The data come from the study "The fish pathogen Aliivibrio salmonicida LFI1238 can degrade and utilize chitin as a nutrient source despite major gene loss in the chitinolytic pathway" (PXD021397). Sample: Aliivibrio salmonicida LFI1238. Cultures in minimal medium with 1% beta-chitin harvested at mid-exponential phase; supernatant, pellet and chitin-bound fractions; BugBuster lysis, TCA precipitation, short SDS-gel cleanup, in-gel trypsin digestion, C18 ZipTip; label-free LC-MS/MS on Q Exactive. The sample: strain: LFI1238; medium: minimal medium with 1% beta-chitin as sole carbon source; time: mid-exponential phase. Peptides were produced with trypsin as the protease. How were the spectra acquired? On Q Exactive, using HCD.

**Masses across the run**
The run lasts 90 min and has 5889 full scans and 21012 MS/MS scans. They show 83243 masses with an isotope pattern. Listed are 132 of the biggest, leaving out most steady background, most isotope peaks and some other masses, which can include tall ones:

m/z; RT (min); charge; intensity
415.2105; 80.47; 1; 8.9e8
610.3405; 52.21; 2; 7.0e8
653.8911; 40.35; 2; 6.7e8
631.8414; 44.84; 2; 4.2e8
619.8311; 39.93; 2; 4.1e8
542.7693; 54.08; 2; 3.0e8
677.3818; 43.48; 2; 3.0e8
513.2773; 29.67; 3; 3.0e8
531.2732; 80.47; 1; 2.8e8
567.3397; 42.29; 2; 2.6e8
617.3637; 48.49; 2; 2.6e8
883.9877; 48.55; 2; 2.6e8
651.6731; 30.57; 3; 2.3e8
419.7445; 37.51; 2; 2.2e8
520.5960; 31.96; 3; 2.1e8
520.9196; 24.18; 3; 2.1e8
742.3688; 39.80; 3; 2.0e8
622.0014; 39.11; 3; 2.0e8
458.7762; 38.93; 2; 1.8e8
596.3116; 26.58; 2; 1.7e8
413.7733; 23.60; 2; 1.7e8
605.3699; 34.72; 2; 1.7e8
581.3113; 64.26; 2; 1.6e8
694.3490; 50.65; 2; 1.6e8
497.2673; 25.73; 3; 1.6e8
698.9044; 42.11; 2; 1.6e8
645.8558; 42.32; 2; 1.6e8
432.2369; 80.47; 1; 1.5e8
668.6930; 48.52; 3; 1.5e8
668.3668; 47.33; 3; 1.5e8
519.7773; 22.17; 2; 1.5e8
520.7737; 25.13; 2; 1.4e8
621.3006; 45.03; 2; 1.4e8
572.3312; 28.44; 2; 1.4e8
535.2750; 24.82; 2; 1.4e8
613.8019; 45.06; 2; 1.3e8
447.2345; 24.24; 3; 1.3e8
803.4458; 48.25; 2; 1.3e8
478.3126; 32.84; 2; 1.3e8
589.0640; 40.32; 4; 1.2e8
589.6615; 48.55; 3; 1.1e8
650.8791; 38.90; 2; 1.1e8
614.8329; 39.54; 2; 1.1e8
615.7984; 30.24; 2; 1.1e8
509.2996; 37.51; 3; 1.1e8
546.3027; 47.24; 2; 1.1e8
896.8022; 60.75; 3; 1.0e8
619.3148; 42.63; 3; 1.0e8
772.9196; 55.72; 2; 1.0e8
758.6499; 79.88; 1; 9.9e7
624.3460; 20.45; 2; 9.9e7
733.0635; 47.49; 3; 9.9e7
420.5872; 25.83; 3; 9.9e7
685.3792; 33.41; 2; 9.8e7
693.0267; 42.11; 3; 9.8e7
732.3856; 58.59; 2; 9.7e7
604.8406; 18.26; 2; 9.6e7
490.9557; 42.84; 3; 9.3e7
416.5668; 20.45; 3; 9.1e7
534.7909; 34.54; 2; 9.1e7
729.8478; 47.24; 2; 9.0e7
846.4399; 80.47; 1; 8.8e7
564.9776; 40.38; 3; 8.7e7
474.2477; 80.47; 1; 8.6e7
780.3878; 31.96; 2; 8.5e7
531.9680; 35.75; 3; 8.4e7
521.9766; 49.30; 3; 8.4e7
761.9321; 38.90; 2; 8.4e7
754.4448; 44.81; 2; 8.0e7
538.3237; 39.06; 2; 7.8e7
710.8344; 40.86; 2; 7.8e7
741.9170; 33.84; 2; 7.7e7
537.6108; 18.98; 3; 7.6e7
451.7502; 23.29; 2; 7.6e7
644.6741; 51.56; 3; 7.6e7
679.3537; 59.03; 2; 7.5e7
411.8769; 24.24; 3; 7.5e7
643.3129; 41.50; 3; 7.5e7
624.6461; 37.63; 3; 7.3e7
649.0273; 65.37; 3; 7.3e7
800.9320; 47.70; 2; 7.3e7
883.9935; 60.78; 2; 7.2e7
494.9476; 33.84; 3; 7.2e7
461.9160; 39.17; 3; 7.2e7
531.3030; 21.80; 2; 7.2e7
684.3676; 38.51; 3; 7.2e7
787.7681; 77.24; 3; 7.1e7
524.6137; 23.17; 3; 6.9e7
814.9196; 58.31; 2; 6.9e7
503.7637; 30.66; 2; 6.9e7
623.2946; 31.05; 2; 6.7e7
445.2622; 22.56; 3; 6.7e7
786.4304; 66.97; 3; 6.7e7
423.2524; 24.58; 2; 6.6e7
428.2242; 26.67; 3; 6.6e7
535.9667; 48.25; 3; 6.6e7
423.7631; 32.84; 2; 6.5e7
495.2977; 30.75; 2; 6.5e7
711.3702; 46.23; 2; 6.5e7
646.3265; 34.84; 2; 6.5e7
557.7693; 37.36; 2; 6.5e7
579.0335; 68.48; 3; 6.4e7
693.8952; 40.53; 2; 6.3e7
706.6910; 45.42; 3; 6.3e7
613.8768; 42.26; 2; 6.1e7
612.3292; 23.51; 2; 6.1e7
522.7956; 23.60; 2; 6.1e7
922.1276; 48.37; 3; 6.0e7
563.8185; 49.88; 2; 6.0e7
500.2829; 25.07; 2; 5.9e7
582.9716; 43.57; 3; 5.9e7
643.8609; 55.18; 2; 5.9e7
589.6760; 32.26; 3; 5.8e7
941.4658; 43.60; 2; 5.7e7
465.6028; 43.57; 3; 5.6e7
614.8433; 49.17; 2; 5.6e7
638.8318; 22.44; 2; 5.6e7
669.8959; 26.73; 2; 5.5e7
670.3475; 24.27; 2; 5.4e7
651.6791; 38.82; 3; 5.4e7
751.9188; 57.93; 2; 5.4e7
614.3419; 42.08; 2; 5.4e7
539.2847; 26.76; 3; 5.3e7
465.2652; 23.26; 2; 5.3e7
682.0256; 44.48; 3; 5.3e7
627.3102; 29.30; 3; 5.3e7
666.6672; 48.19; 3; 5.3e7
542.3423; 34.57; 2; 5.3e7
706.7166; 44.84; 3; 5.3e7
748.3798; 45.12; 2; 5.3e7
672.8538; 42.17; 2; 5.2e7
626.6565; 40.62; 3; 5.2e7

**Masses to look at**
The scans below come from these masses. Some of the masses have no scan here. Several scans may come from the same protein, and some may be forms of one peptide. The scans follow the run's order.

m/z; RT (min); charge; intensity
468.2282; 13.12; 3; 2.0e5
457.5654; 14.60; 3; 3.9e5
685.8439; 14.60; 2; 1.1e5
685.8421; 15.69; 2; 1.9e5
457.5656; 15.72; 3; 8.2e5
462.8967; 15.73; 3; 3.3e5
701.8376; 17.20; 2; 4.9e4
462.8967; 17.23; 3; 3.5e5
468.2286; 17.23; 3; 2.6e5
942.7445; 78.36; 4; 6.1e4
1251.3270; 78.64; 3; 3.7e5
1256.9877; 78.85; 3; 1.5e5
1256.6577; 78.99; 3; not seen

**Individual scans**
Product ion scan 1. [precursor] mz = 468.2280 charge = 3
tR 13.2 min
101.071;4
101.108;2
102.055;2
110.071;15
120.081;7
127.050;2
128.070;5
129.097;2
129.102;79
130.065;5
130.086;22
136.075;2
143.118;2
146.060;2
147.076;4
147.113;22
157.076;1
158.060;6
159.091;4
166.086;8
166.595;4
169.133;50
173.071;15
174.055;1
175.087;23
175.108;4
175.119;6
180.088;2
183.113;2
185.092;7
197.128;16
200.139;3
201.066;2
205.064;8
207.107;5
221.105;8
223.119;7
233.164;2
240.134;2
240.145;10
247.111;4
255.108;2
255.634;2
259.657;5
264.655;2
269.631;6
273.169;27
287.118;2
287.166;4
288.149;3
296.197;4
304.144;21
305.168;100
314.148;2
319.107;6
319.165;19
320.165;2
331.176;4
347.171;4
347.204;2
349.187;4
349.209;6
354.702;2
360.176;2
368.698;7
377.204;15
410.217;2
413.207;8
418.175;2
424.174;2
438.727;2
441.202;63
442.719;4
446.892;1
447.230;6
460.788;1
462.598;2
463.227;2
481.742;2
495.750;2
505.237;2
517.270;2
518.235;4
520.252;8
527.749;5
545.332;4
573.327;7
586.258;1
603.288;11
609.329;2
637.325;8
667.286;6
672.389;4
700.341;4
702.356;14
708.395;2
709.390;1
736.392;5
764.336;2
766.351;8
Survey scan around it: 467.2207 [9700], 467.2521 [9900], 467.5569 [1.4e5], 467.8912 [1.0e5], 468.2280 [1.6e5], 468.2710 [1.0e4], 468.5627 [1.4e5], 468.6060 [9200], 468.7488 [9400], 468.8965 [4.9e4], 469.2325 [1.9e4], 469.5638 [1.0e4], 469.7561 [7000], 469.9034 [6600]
Rank 1: M(+15.99)RHPVVMGNW(+31.99)K [moderate]; M(+15.99)RHPVVM(+31.99)GNWK [very weak]
The site of the modification is ambiguous.
Source protein: Triosephosphate isomerase (tpiA, B6EPI8)
Peak annotations, assuming the first: imm(K) (101.108), imm(H) (110.071), y_1-H2O+ (129.102), y_1-NH3+ (130.086), y_1+ (147.113), imm(W) (159.091), b_3++ (221.105), b_2-CH4SO+ (240.145), b_4++ (269.631), b_2-NH3+ (287.118), internal PVV (296.197), b_2+ (304.144), b_5++ (319.165), y_2-H2O+ (347.171), b_6++ (368.698), b_3-CH4SO+ (377.204), a_3+ (413.207), b_3-NH3+ (424.174), b_3+ (441.202), y_8++ (481.742), y_4-H2O+ (518.235), b_5-CH4SO+ (573.327), a_5+ (609.329), b_5+ (637.325), y_5+ (667.286), b_6-CH4SO+ (672.389), a_6+ (708.395), b_6+ (736.392), y_6+ (766.351)

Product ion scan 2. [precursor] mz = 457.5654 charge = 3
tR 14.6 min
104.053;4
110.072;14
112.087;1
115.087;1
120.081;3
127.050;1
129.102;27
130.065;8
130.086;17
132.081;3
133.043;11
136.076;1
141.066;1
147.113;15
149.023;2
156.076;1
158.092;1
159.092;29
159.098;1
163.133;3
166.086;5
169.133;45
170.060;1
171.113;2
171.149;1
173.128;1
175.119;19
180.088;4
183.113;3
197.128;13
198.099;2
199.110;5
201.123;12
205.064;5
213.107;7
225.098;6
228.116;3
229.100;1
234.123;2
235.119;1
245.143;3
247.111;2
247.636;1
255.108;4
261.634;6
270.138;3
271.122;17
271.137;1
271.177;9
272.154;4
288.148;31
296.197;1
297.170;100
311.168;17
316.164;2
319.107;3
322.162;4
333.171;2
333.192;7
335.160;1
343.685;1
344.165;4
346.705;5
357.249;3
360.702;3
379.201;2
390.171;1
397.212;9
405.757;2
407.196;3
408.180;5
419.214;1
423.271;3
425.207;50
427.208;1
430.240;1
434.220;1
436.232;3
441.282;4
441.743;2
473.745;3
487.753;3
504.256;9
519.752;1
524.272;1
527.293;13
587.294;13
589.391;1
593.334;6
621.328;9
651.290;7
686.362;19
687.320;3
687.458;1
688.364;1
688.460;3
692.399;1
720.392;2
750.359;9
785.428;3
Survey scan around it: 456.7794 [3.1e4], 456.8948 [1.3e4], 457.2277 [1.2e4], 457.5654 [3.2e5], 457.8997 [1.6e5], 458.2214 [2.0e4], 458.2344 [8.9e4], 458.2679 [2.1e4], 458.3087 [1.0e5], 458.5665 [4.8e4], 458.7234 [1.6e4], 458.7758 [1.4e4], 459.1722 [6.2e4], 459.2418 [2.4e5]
Rank 1: MRHPVVM(+15.99)GNWK [very strong]
Source protein: Triosephosphate isomerase (tpiA, B6EPI8)
Peak annotations: imm(M) (104.053), imm(H) (110.072), imm(R-NH3) (112.087), y_1-H2O+ (129.102), y_1-NH3+ (130.086), y_1+ (147.113), imm(W) (159.092), b_3++ (213.107), b_4++ (261.634), b_2-H2O+ (270.138), b_2-NH3+ (271.122), b_2+ (288.148), internal PVV (296.197), b_5++ (311.168), y_2-NH3+ (316.164), internal M(+15.99)GN (319.107), y_2+ (333.192), b_6++ (360.702), a_3+ (397.212), b_3-H2O+ (407.196), b_3-NH3+ (408.180), b_3+ (425.207), b_7++ (434.220), precursor-CH4SO+++ (436.232), y_8-CH4SO++ (441.743), y_8++ (473.745), y_4+ (504.256), b_9++ (519.752), y_5-CH4SO+ (587.294), a_5+ (593.334), b_5+ (621.328), y_5+ (651.290), y_6-CH4SO+ (686.362), a_6+ (692.399), b_6+ (720.392), y_6+ (750.359), y_7-CH4SO+ (785.428)

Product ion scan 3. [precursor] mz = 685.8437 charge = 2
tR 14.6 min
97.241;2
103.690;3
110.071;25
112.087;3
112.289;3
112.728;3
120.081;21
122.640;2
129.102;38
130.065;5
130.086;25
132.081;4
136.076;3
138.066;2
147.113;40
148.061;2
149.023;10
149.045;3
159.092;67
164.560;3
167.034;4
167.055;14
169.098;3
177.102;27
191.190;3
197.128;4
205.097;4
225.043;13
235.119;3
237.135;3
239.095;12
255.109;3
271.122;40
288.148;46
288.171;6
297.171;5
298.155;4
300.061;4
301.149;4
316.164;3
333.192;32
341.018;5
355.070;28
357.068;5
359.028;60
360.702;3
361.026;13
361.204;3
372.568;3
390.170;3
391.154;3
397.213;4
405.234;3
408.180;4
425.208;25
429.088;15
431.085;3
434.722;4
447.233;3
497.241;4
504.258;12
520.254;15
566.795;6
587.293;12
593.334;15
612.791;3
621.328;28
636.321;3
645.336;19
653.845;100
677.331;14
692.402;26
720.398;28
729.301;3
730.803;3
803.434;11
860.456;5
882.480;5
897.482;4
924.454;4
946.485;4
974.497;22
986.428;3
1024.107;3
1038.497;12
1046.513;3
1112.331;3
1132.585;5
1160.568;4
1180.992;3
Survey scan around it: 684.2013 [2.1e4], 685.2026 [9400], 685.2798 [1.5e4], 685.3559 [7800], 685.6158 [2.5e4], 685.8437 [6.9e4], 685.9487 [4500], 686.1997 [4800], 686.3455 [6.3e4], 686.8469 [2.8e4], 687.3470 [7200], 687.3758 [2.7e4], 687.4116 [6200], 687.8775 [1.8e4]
The same neutral mass as scan 2, in a different charge state and at about the same time. The peaks in common include scan 2's b_2+, b_3+, b_5+, b_6+, b_6++, y_1+, y_2+ and y_4+.
Rank 1: MRHPVVM(+15.99)GNWK [very strong]
Source protein: Triosephosphate isomerase (tpiA, B6EPI8)
Peak annotations: imm(H) (110.071), imm(R-NH3) (112.087), y_1-H2O+ (129.102), y_1-NH3+ (130.086), y_1+ (147.113), imm(W) (159.092), b_2-NH3+ (271.122), b_2+ (288.148), y_2-NH3+ (316.164), y_2+ (333.192), b_6++ (360.702), a_3+ (397.213), b_3-NH3+ (408.180), b_3+ (425.208), y_3+ (447.233), y_4+ (504.258), y_5-CH4SO+ (587.293), a_5+ (593.334), b_10++ (612.791), b_5+ (621.328), precursor-CH4SO++ (653.845), precursor-NH3++ (677.331), a_6+ (692.402), b_6+ (720.398), b_7-CH4SO+ (803.434), b_8-CH4SO+ (860.456), y_8-CH4SO+ (882.480), b_8+ (924.454), y_8+ (946.485), b_9-CH4SO+ (974.497), b_9+ (1038.497)

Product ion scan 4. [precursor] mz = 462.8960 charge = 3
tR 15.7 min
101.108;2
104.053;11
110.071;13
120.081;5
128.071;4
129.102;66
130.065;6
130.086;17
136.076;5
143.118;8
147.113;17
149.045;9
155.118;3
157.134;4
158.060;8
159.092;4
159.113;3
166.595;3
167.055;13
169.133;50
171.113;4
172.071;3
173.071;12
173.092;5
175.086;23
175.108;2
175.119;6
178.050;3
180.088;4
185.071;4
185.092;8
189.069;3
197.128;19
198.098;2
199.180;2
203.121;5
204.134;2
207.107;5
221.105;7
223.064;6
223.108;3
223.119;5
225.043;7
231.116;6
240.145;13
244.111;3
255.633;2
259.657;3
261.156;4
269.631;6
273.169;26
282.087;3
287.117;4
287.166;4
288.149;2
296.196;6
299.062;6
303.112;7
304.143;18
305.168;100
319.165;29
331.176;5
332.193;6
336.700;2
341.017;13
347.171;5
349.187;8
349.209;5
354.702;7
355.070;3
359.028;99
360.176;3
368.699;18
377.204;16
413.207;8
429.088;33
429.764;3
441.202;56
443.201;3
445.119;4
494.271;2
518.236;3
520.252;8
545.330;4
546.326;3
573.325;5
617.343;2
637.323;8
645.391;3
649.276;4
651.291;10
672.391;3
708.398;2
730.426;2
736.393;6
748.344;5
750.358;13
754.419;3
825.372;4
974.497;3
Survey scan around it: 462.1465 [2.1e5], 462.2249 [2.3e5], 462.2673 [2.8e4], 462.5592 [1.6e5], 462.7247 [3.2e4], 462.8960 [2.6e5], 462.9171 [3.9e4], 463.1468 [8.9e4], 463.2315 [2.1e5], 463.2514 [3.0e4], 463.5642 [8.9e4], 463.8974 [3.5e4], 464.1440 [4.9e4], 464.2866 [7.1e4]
Relative to scan 2, the neutral mass is about 15.99 Da heavier. Recurring here: scan 2's y_1+, y_5+ and y_6+. Moved by the same mass, divided by the ion's charge: scan 2's b_2+ to 304.143, b_3+ to 441.202, b_3++ to 221.105, b_4++ to 269.631, b_5+ to 637.323.
Rank 1: M(+15.99)RHPVVMGNW(+15.99)K [moderate]; M(+15.99)RHPVVM(+15.99)GNWK [very weak]
The site of the modification is ambiguous.
Source protein: Triosephosphate isomerase (tpiA, B6EPI8)
Peak annotations, assuming the first: imm(K) (101.108), imm(M) (104.053), imm(H) (110.071), y_1-H2O+ (129.102), y_1-NH3+ (130.086), y_1+ (147.113), imm(W) (159.092), b_3++ (221.105), b_2-CH4SO+ (240.145), b_4++ (269.631), b_2-NH3+ (287.117), internal PVV (296.196), internal MGN (303.112), b_2+ (304.143), b_5++ (319.165), y_2-H2O+ (331.176), y_2+ (349.187), b_6++ (368.699), b_3-CH4SO+ (377.204), a_3+ (413.207), b_3+ (441.202), y_4+ (520.252), b_5-CH4SO+ (573.325), b_5+ (637.323), y_5+ (651.291), b_6-CH4SO+ (672.391), a_6+ (708.398), b_6+ (736.393), y_6+ (750.358), b_9-CH4SO+ (974.497)

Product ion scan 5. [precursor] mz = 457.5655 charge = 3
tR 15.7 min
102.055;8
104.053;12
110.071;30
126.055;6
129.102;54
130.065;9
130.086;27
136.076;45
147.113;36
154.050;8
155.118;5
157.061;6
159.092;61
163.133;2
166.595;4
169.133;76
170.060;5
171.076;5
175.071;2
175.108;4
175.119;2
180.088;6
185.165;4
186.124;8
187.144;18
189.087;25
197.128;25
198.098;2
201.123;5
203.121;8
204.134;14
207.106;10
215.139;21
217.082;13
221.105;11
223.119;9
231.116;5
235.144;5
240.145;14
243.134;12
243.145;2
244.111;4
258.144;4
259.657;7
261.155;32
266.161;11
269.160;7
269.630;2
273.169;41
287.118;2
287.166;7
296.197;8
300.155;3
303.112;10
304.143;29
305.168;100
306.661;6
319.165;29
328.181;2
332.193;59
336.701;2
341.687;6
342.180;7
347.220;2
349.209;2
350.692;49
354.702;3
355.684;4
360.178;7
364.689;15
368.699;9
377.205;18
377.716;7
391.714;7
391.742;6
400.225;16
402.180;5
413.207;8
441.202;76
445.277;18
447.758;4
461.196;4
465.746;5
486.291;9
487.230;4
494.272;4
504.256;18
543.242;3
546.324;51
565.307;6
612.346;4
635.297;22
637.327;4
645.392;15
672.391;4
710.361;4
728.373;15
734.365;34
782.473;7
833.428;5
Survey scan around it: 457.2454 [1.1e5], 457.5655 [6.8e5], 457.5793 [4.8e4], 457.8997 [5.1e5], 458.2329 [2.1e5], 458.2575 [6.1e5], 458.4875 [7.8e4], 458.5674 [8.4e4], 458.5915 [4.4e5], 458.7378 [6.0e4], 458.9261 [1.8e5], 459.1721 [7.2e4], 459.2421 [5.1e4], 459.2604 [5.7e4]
Rank 1: M(+15.99)RHPVVMGNWK [very strong]
Source protein: Triosephosphate isomerase (tpiA, B6EPI8)
Peak annotations: imm(M) (104.053), imm(H) (110.071), y_1-H2O+ (129.102), y_1-NH3+ (130.086), y_1+ (147.113), imm(W) (159.092), b_3++ (221.105), b_2-CH4SO+ (240.145), b_4++ (269.630), b_2-NH3+ (287.118), internal PVV (296.197), internal MGN (303.112), b_2+ (304.143), b_5++ (319.165), b_6++ (368.699), b_3-CH4SO+ (377.205), internal VMGN (402.180), a_3+ (413.207), b_3+ (441.202), y_8++ (465.746), y_4-NH3+ (487.230), y_4+ (504.256), y_5+ (635.297), b_5+ (637.327), b_6-CH4SO+ (672.391), y_6+ (734.365), y_7+ (833.428)
Another precursor seems to contribute: HKVEAYVTIAGGK (3+), giving y_2+ (204.134), y_3+ (261.155), b_2+ (266.161), y_4+ (332.193), y_5+ (445.277), b_4+ (494.272), y_6+ (546.324), b_5+ (565.307), y_7+ (645.392), b_6+ (728.373)

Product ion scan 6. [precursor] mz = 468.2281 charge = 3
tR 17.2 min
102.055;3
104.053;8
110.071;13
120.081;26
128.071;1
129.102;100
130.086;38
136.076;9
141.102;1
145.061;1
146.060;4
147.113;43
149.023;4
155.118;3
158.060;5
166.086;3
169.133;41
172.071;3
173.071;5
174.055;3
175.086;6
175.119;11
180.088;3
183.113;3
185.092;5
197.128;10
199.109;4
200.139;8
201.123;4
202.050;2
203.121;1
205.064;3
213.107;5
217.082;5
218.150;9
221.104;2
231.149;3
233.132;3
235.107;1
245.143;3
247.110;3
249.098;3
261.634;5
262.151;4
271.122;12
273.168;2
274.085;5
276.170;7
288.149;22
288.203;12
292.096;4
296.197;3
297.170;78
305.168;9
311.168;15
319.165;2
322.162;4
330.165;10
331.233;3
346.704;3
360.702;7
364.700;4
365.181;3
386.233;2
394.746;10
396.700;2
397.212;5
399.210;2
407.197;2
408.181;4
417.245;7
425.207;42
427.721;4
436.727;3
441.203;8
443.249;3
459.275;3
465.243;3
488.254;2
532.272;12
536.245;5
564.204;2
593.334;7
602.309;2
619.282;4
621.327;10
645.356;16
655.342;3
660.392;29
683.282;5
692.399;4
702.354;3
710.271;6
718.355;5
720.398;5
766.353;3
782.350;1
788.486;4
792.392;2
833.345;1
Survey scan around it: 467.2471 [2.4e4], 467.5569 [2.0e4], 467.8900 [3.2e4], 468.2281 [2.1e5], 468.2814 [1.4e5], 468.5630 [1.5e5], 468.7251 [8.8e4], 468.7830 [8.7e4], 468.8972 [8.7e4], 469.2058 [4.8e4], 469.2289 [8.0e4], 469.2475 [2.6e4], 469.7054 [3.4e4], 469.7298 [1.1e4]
Relative to scan 2, the neutral mass is about 31.99 Da heavier. Shared peaks include that scan's b_3+, b_3++, b_4++, b_5+, b_5++, b_6+, b_6++ and y_1+. Shifted by that mass: scan 2's y_2+ to 365.181, y_4+ to 536.245, y_5+ to 683.282, y_6+ to 782.350.
Rank 1: MRHPVVM(+15.99)GNW(+31.99)K [strong]
Source protein: Triosephosphate isomerase (tpiA, B6EPI8)
Peak annotations: imm(M) (104.053), imm(H) (110.071), y_1-H2O+ (129.102), y_1-NH3+ (130.086), y_1+ (147.113), b_3++ (213.107), b_4++ (261.634), b_2-NH3+ (271.122), b_2+ (288.149), internal PVV (296.197), b_5++ (311.168), b_6++ (360.702), y_2+ (365.181), a_3+ (397.212), b_3-H2O+ (407.197), b_3-NH3+ (408.181), b_3+ (425.207), y_4+ (536.245), a_5+ (593.334), y_5-CH4SO+ (619.282), b_5+ (621.327), y_5+ (683.282), a_6+ (692.399), y_6-CH4SO+ (718.355), b_6+ (720.398), y_6+ (782.350)

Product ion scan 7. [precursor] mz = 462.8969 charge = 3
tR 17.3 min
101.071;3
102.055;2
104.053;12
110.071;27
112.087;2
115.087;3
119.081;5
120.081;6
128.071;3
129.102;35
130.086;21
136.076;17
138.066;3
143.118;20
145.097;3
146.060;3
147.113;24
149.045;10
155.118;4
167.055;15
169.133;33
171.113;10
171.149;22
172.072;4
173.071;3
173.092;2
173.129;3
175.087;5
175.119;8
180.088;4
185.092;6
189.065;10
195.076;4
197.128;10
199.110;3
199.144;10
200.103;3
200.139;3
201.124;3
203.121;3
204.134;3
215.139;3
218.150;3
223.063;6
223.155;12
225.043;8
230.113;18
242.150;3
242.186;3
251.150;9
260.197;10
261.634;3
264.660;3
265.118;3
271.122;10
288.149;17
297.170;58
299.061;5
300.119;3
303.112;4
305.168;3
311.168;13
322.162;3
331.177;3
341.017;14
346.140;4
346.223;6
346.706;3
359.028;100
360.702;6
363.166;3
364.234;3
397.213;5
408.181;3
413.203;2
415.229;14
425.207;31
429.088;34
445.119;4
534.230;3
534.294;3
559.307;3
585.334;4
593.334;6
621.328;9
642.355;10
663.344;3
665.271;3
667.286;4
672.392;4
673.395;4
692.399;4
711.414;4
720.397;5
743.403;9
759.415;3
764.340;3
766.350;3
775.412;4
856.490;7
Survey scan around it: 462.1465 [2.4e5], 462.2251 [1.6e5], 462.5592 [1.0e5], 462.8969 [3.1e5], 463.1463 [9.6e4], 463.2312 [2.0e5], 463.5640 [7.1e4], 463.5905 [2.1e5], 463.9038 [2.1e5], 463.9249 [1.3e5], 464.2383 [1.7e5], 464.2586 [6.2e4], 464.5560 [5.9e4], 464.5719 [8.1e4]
Rank 1: MRHPVVM(+31.99)GNWK [weak]; MRHPVVMGNW(+31.99)K [weak]
The site of the modification is ambiguous.
Source protein: Triosephosphate isomerase (tpiA, B6EPI8)
Peak annotations, assuming the first: imm(M) (104.053), imm(H) (110.071), imm(R-NH3) (112.087), y_1-H2O+ (129.102), y_1-NH3+ (130.086), y_1+ (147.113), b_4++ (261.634), b_2-NH3+ (271.122), b_2+ (288.149), b_5++ (311.168), b_6++ (360.702), a_3+ (397.213), b_3-NH3+ (408.181), b_3+ (425.207), a_5+ (593.334), b_5+ (621.328), y_5+ (667.286), a_6+ (692.399), b_6+ (720.397), y_6+ (766.350)

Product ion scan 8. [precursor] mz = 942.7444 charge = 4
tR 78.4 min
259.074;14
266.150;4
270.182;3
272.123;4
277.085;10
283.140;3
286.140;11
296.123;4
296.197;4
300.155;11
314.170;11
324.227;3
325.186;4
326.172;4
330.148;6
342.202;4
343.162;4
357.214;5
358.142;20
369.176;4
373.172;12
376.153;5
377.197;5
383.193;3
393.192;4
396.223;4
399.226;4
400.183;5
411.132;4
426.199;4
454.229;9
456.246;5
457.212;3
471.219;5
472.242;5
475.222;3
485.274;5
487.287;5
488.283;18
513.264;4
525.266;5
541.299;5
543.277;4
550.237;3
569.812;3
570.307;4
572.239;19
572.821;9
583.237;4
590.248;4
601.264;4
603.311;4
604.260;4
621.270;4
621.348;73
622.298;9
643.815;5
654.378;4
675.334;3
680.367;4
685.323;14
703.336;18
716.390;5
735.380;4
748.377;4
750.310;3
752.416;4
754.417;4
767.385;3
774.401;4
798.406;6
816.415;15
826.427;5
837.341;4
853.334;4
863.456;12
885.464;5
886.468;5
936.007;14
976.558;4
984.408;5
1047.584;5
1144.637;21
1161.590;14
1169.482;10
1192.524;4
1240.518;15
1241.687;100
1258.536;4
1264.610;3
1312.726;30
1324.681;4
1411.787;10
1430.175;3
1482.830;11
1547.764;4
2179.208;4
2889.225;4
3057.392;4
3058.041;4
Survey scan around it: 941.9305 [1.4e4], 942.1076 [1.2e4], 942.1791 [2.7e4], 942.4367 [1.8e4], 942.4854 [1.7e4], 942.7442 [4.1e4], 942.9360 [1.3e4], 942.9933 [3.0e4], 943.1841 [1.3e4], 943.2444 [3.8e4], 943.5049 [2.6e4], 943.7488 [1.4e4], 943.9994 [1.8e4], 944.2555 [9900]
Rank 1: EM(+15.99)VVDLLN(+0.98)GLNAELEGVTGVDVAVAPPALFIDLAER isolated at M+1 [moderate]; EM(+15.99)VVDLLNGLN(+0.98)AELEGVTGVDVAVAPPALFIDLAER isolated at M+1 [very weak]
Source protein: Triosephosphate isomerase (tpiA, B6EPI8)
Peak annotations, assuming the first: b_2-H2O+ (259.074), internal APP (266.150), internal VAV (270.182), internal GVD (272.123), b_2+ (277.085), internal LN(+0.98)G (286.140), internal LEG (300.155), internal VVD (314.170), internal DLL (342.202), internal VTGV (357.214), b_3-H2O+ (358.142), internal TGVD (373.172), b_3+ (376.153), internal LLN(+0.98)G (399.226), internal N(+0.98)GLN (400.183), b_4-H2O+ (457.212), b_4+ (475.222), y_4+ (488.283), b_5-H2O+ (572.239), y_10++ (572.821), b_5+ (590.248), y_5+ (603.311), y_11++ (621.348), a_6+ (675.334), b_6-H2O+ (685.323), b_6+ (703.336), y_6+ (716.390), b_7-CH4SO+ (752.416), b_7-H2O+ (798.406), b_7+ (816.415), y_7+ (863.456), y_9+ (1047.584), y_10+ (1144.637), y_11+ (1241.687), y_12+ (1312.726), y_13+ (1411.787), y_14+ (1482.830)

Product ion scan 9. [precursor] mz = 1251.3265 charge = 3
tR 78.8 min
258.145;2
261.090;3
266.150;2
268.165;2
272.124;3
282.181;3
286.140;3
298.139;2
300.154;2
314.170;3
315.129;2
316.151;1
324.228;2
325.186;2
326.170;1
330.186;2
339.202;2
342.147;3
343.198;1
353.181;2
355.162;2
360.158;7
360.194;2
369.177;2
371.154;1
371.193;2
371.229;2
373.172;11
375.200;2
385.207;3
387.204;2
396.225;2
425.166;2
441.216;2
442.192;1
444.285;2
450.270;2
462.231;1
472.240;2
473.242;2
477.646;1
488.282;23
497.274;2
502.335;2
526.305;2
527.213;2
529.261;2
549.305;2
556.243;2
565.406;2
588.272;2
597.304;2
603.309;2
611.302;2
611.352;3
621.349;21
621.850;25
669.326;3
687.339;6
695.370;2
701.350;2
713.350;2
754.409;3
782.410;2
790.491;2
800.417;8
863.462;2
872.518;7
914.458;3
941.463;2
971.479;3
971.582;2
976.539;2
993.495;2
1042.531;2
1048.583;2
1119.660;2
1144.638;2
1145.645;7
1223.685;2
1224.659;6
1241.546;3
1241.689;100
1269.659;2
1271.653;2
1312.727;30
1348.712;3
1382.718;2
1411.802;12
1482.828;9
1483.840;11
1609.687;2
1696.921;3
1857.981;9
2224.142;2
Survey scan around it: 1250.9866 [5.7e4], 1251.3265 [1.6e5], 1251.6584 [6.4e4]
Rank 1: EMVVDLLNGLNAELEGVTGVDVAVAPPALFIDLAER isolated at M+2 [strong]; EMVVDLLNGLN(+0.98)AELEGVTGVDVAVAPPALFIDLAER isolated at M+1 [very weak]
Either deamidation, or the instrument picked a heavier isotope.
Source protein: Triosephosphate isomerase (tpiA, B6EPI8)
Peak annotations, assuming the first: internal GVT (258.145), b_2+ (261.090), internal APP (266.150), internal VAP (268.165), internal GVD (272.124), internal PAL (282.181), internal EGV (286.140), internal LEG (300.154), internal VVD (314.170), internal NAE (315.129), internal MVV (330.186), internal AVAP (339.202), b_3-H2O+ (342.147), b_3+ (360.158), internal GVDV (371.193), internal TGVD (373.172), y_3+ (375.200), internal VDVA (385.207), b_4-H2O+ (441.216), y_4+ (488.282), internal PPALF (526.305), b_5-H2O+ (556.243), y_5+ (603.309), y_11++ (621.349), y_11++ isotope (621.850), b_6-H2O+ (669.326), b_6+ (687.339), b_7-H2O+ (782.410), b_7+ (800.417), y_7+ (863.462), b_8+ (914.458), b_9+ (971.479), y_8+ (976.539), y_10+ (1144.638), y_10+ isotope (1145.645), y_11-H2O+ (1223.685), y_11-NH3+ (1224.659), y_11+ (1241.689), b_12+ (1269.659), y_12+ (1312.727), y_13+ (1411.802), y_14+ (1482.828), y_14+ isotope (1483.840), y_16+ (1696.921)

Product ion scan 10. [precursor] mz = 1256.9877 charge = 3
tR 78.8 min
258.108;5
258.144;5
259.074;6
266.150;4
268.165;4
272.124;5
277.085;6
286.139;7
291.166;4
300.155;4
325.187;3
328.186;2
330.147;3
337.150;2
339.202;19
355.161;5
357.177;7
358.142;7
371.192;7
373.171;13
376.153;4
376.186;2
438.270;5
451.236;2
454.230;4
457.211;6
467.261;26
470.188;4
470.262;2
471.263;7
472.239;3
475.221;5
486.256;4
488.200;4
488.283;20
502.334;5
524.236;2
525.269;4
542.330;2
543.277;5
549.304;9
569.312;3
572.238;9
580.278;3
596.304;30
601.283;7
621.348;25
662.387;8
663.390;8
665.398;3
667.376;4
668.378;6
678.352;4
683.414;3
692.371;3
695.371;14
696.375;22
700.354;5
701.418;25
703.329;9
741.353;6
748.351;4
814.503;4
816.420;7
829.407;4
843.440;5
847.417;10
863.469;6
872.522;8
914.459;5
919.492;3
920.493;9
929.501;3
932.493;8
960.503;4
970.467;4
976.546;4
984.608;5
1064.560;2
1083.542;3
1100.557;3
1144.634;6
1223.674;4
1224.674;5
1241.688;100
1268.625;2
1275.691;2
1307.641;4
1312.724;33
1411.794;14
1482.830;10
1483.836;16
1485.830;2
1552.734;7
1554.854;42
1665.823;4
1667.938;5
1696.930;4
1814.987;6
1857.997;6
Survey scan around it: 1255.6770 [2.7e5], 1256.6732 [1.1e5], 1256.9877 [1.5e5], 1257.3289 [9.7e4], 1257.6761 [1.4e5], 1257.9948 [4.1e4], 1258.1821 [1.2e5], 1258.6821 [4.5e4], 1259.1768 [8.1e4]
Rank 1: EM(+15.99)VVDLLN(+0.98)GLNAELEGVTGVDVAVAPPALFIDLAER isolated at M+2 [moderate]; EM(+15.99)VVDLLNGLN(+0.98)AELEGVTGVDVAVAPPALFIDLAER isolated at M+2 [very weak]
Source protein: Triosephosphate isomerase (tpiA, B6EPI8)
Peak annotations, assuming the first: internal GVT (258.144), b_2-H2O+ (259.074), internal APP (266.150), internal VAP (268.165), internal GVD (272.124), b_2+ (277.085), internal LN(+0.98)G (286.139), internal LEG (300.155), internal VDL (328.186), internal AVAP (339.202), b_3-H2O+ (358.142), internal GVDV (371.192), internal TGVD (373.171), b_3+ (376.153), internal FID (376.186), b_4-H2O+ (457.211), b_4+ (475.221), y_4+ (488.283), internal PALFI (542.330), b_5-H2O+ (572.238), y_11++ (621.348), b_6+ (703.329), b_7+ (816.420), y_7+ (863.469), y_8+ (976.546), b_10-H2O+ (1083.542), y_10+ (1144.634), y_11-H2O+ (1223.674), y_11-H2O+ isotope (1224.674), y_11+ (1241.688), b_12-H2O+ (1268.625), y_12+ (1312.724), y_13+ (1411.794), y_14+ (1482.830), y_14+ isotope (1483.836), y_16+ (1696.930)

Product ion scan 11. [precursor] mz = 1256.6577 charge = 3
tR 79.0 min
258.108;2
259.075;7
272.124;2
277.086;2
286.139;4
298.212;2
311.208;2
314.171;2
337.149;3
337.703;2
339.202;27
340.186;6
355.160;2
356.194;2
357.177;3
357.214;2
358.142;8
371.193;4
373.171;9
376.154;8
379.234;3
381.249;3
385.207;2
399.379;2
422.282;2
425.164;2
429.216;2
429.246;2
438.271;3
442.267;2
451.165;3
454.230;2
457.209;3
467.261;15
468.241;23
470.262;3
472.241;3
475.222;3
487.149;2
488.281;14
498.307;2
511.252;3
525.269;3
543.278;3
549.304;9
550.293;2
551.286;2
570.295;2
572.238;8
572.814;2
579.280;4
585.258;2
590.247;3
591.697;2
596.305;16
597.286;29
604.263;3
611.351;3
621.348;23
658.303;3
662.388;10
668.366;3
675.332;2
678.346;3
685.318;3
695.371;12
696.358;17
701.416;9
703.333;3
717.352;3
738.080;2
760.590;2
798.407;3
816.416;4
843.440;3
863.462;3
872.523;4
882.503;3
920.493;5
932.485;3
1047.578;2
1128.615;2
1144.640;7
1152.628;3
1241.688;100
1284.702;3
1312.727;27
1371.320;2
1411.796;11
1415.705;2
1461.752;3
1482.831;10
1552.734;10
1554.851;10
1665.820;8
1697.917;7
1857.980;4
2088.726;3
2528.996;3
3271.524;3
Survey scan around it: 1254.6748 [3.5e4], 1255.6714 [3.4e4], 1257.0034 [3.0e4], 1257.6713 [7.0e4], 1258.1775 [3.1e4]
Rank 1: EM(+15.99)VVDLLN(+0.98)GLNAELEGVTGVDVAVAPPALFIDLAER isolated at M+1 [weak]; EM(+15.99)VVDLLNGLNAELEGVTGVDVAVAPPALFIDLAER isolated at M+2 [very weak]; EM(+15.99)VVDLLNGLN(+0.98)AELEGVTGVDVAVAPPALFIDLAER isolated at M+1 [very weak]
Either deamidation, or the instrument picked a heavier isotope.
Source protein: Triosephosphate isomerase (tpiA, B6EPI8)
Peak annotations, assuming the first: b_2-H2O+ (259.075), internal GVD (272.124), b_2+ (277.086), internal LN(+0.98)G (286.139), internal VVD (314.171), internal AVAP (339.202), internal GLNA (356.194), internal VTGV (357.214), b_3-H2O+ (358.142), internal GVDV (371.193), internal TGVD (373.171), b_3+ (376.154), internal PPAL (379.234), internal VDVA (385.207), internal PALF (429.246), b_4-H2O+ (457.209), b_4+ (475.222), y_4+ (488.281), b_5-H2O+ (572.238), b_5+ (590.247), y_11++ (621.348), b_6-H2O+ (685.318), b_6+ (703.333), b_7-H2O+ (798.407), b_7+ (816.416), y_7+ (863.462), y_9+ (1047.578), y_10+ (1144.640), y_11+ (1241.688), y_12+ (1312.727), y_13+ (1411.796), y_14+ (1482.831)

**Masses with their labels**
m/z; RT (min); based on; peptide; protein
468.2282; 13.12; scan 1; M(+15.99)RHPVVMGNW(+31.99)K (site uncertain); tpiA
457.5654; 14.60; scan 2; MRHPVVM(+15.99)GNWK; tpiA
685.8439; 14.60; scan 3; MRHPVVM(+15.99)GNWK; tpiA
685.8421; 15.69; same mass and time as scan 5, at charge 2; M(+15.99)RHPVVMGNWK; tpiA
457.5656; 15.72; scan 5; M(+15.99)RHPVVMGNWK; tpiA
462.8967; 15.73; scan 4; M(+15.99)RHPVVMGNW(+15.99)K (site uncertain); tpiA
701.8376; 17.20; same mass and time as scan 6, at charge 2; MRHPVVM(+15.99)GNW(+31.99)K; tpiA
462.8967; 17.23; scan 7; MRHPVVM(+31.99)GNWK (site uncertain); tpiA
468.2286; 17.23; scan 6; MRHPVVM(+15.99)GNW(+31.99)K; tpiA
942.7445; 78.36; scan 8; EM(+15.99)VVDLLN(+0.98)GLNAELEGVTGVDVAVAPPALFIDLAER isolated at M+1 (uncertain); tpiA
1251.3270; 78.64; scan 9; EMVVDLLNGLNAELEGVTGVDVAVAPPALFIDLAER isolated at M+2; tpiA
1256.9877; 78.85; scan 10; EM(+15.99)VVDLLN(+0.98)GLNAELEGVTGVDVAVAPPALFIDLAER isolated at M+2 (uncertain); tpiA
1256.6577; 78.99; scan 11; EM(+15.99)VVDLLN(+0.98)GLNAELEGVTGVDVAVAPPALFIDLAER isolated at M+1 (uncertain); tpiA

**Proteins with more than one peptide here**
- Scans 1, 2, 3, 4, 5, 6, 7, 8, 9, 10 and 11: 2 peptides of Triosephosphate isomerase (tpiA, B6EPI8). These scans cover residues 1-11 and 17-52 of its 256 residues.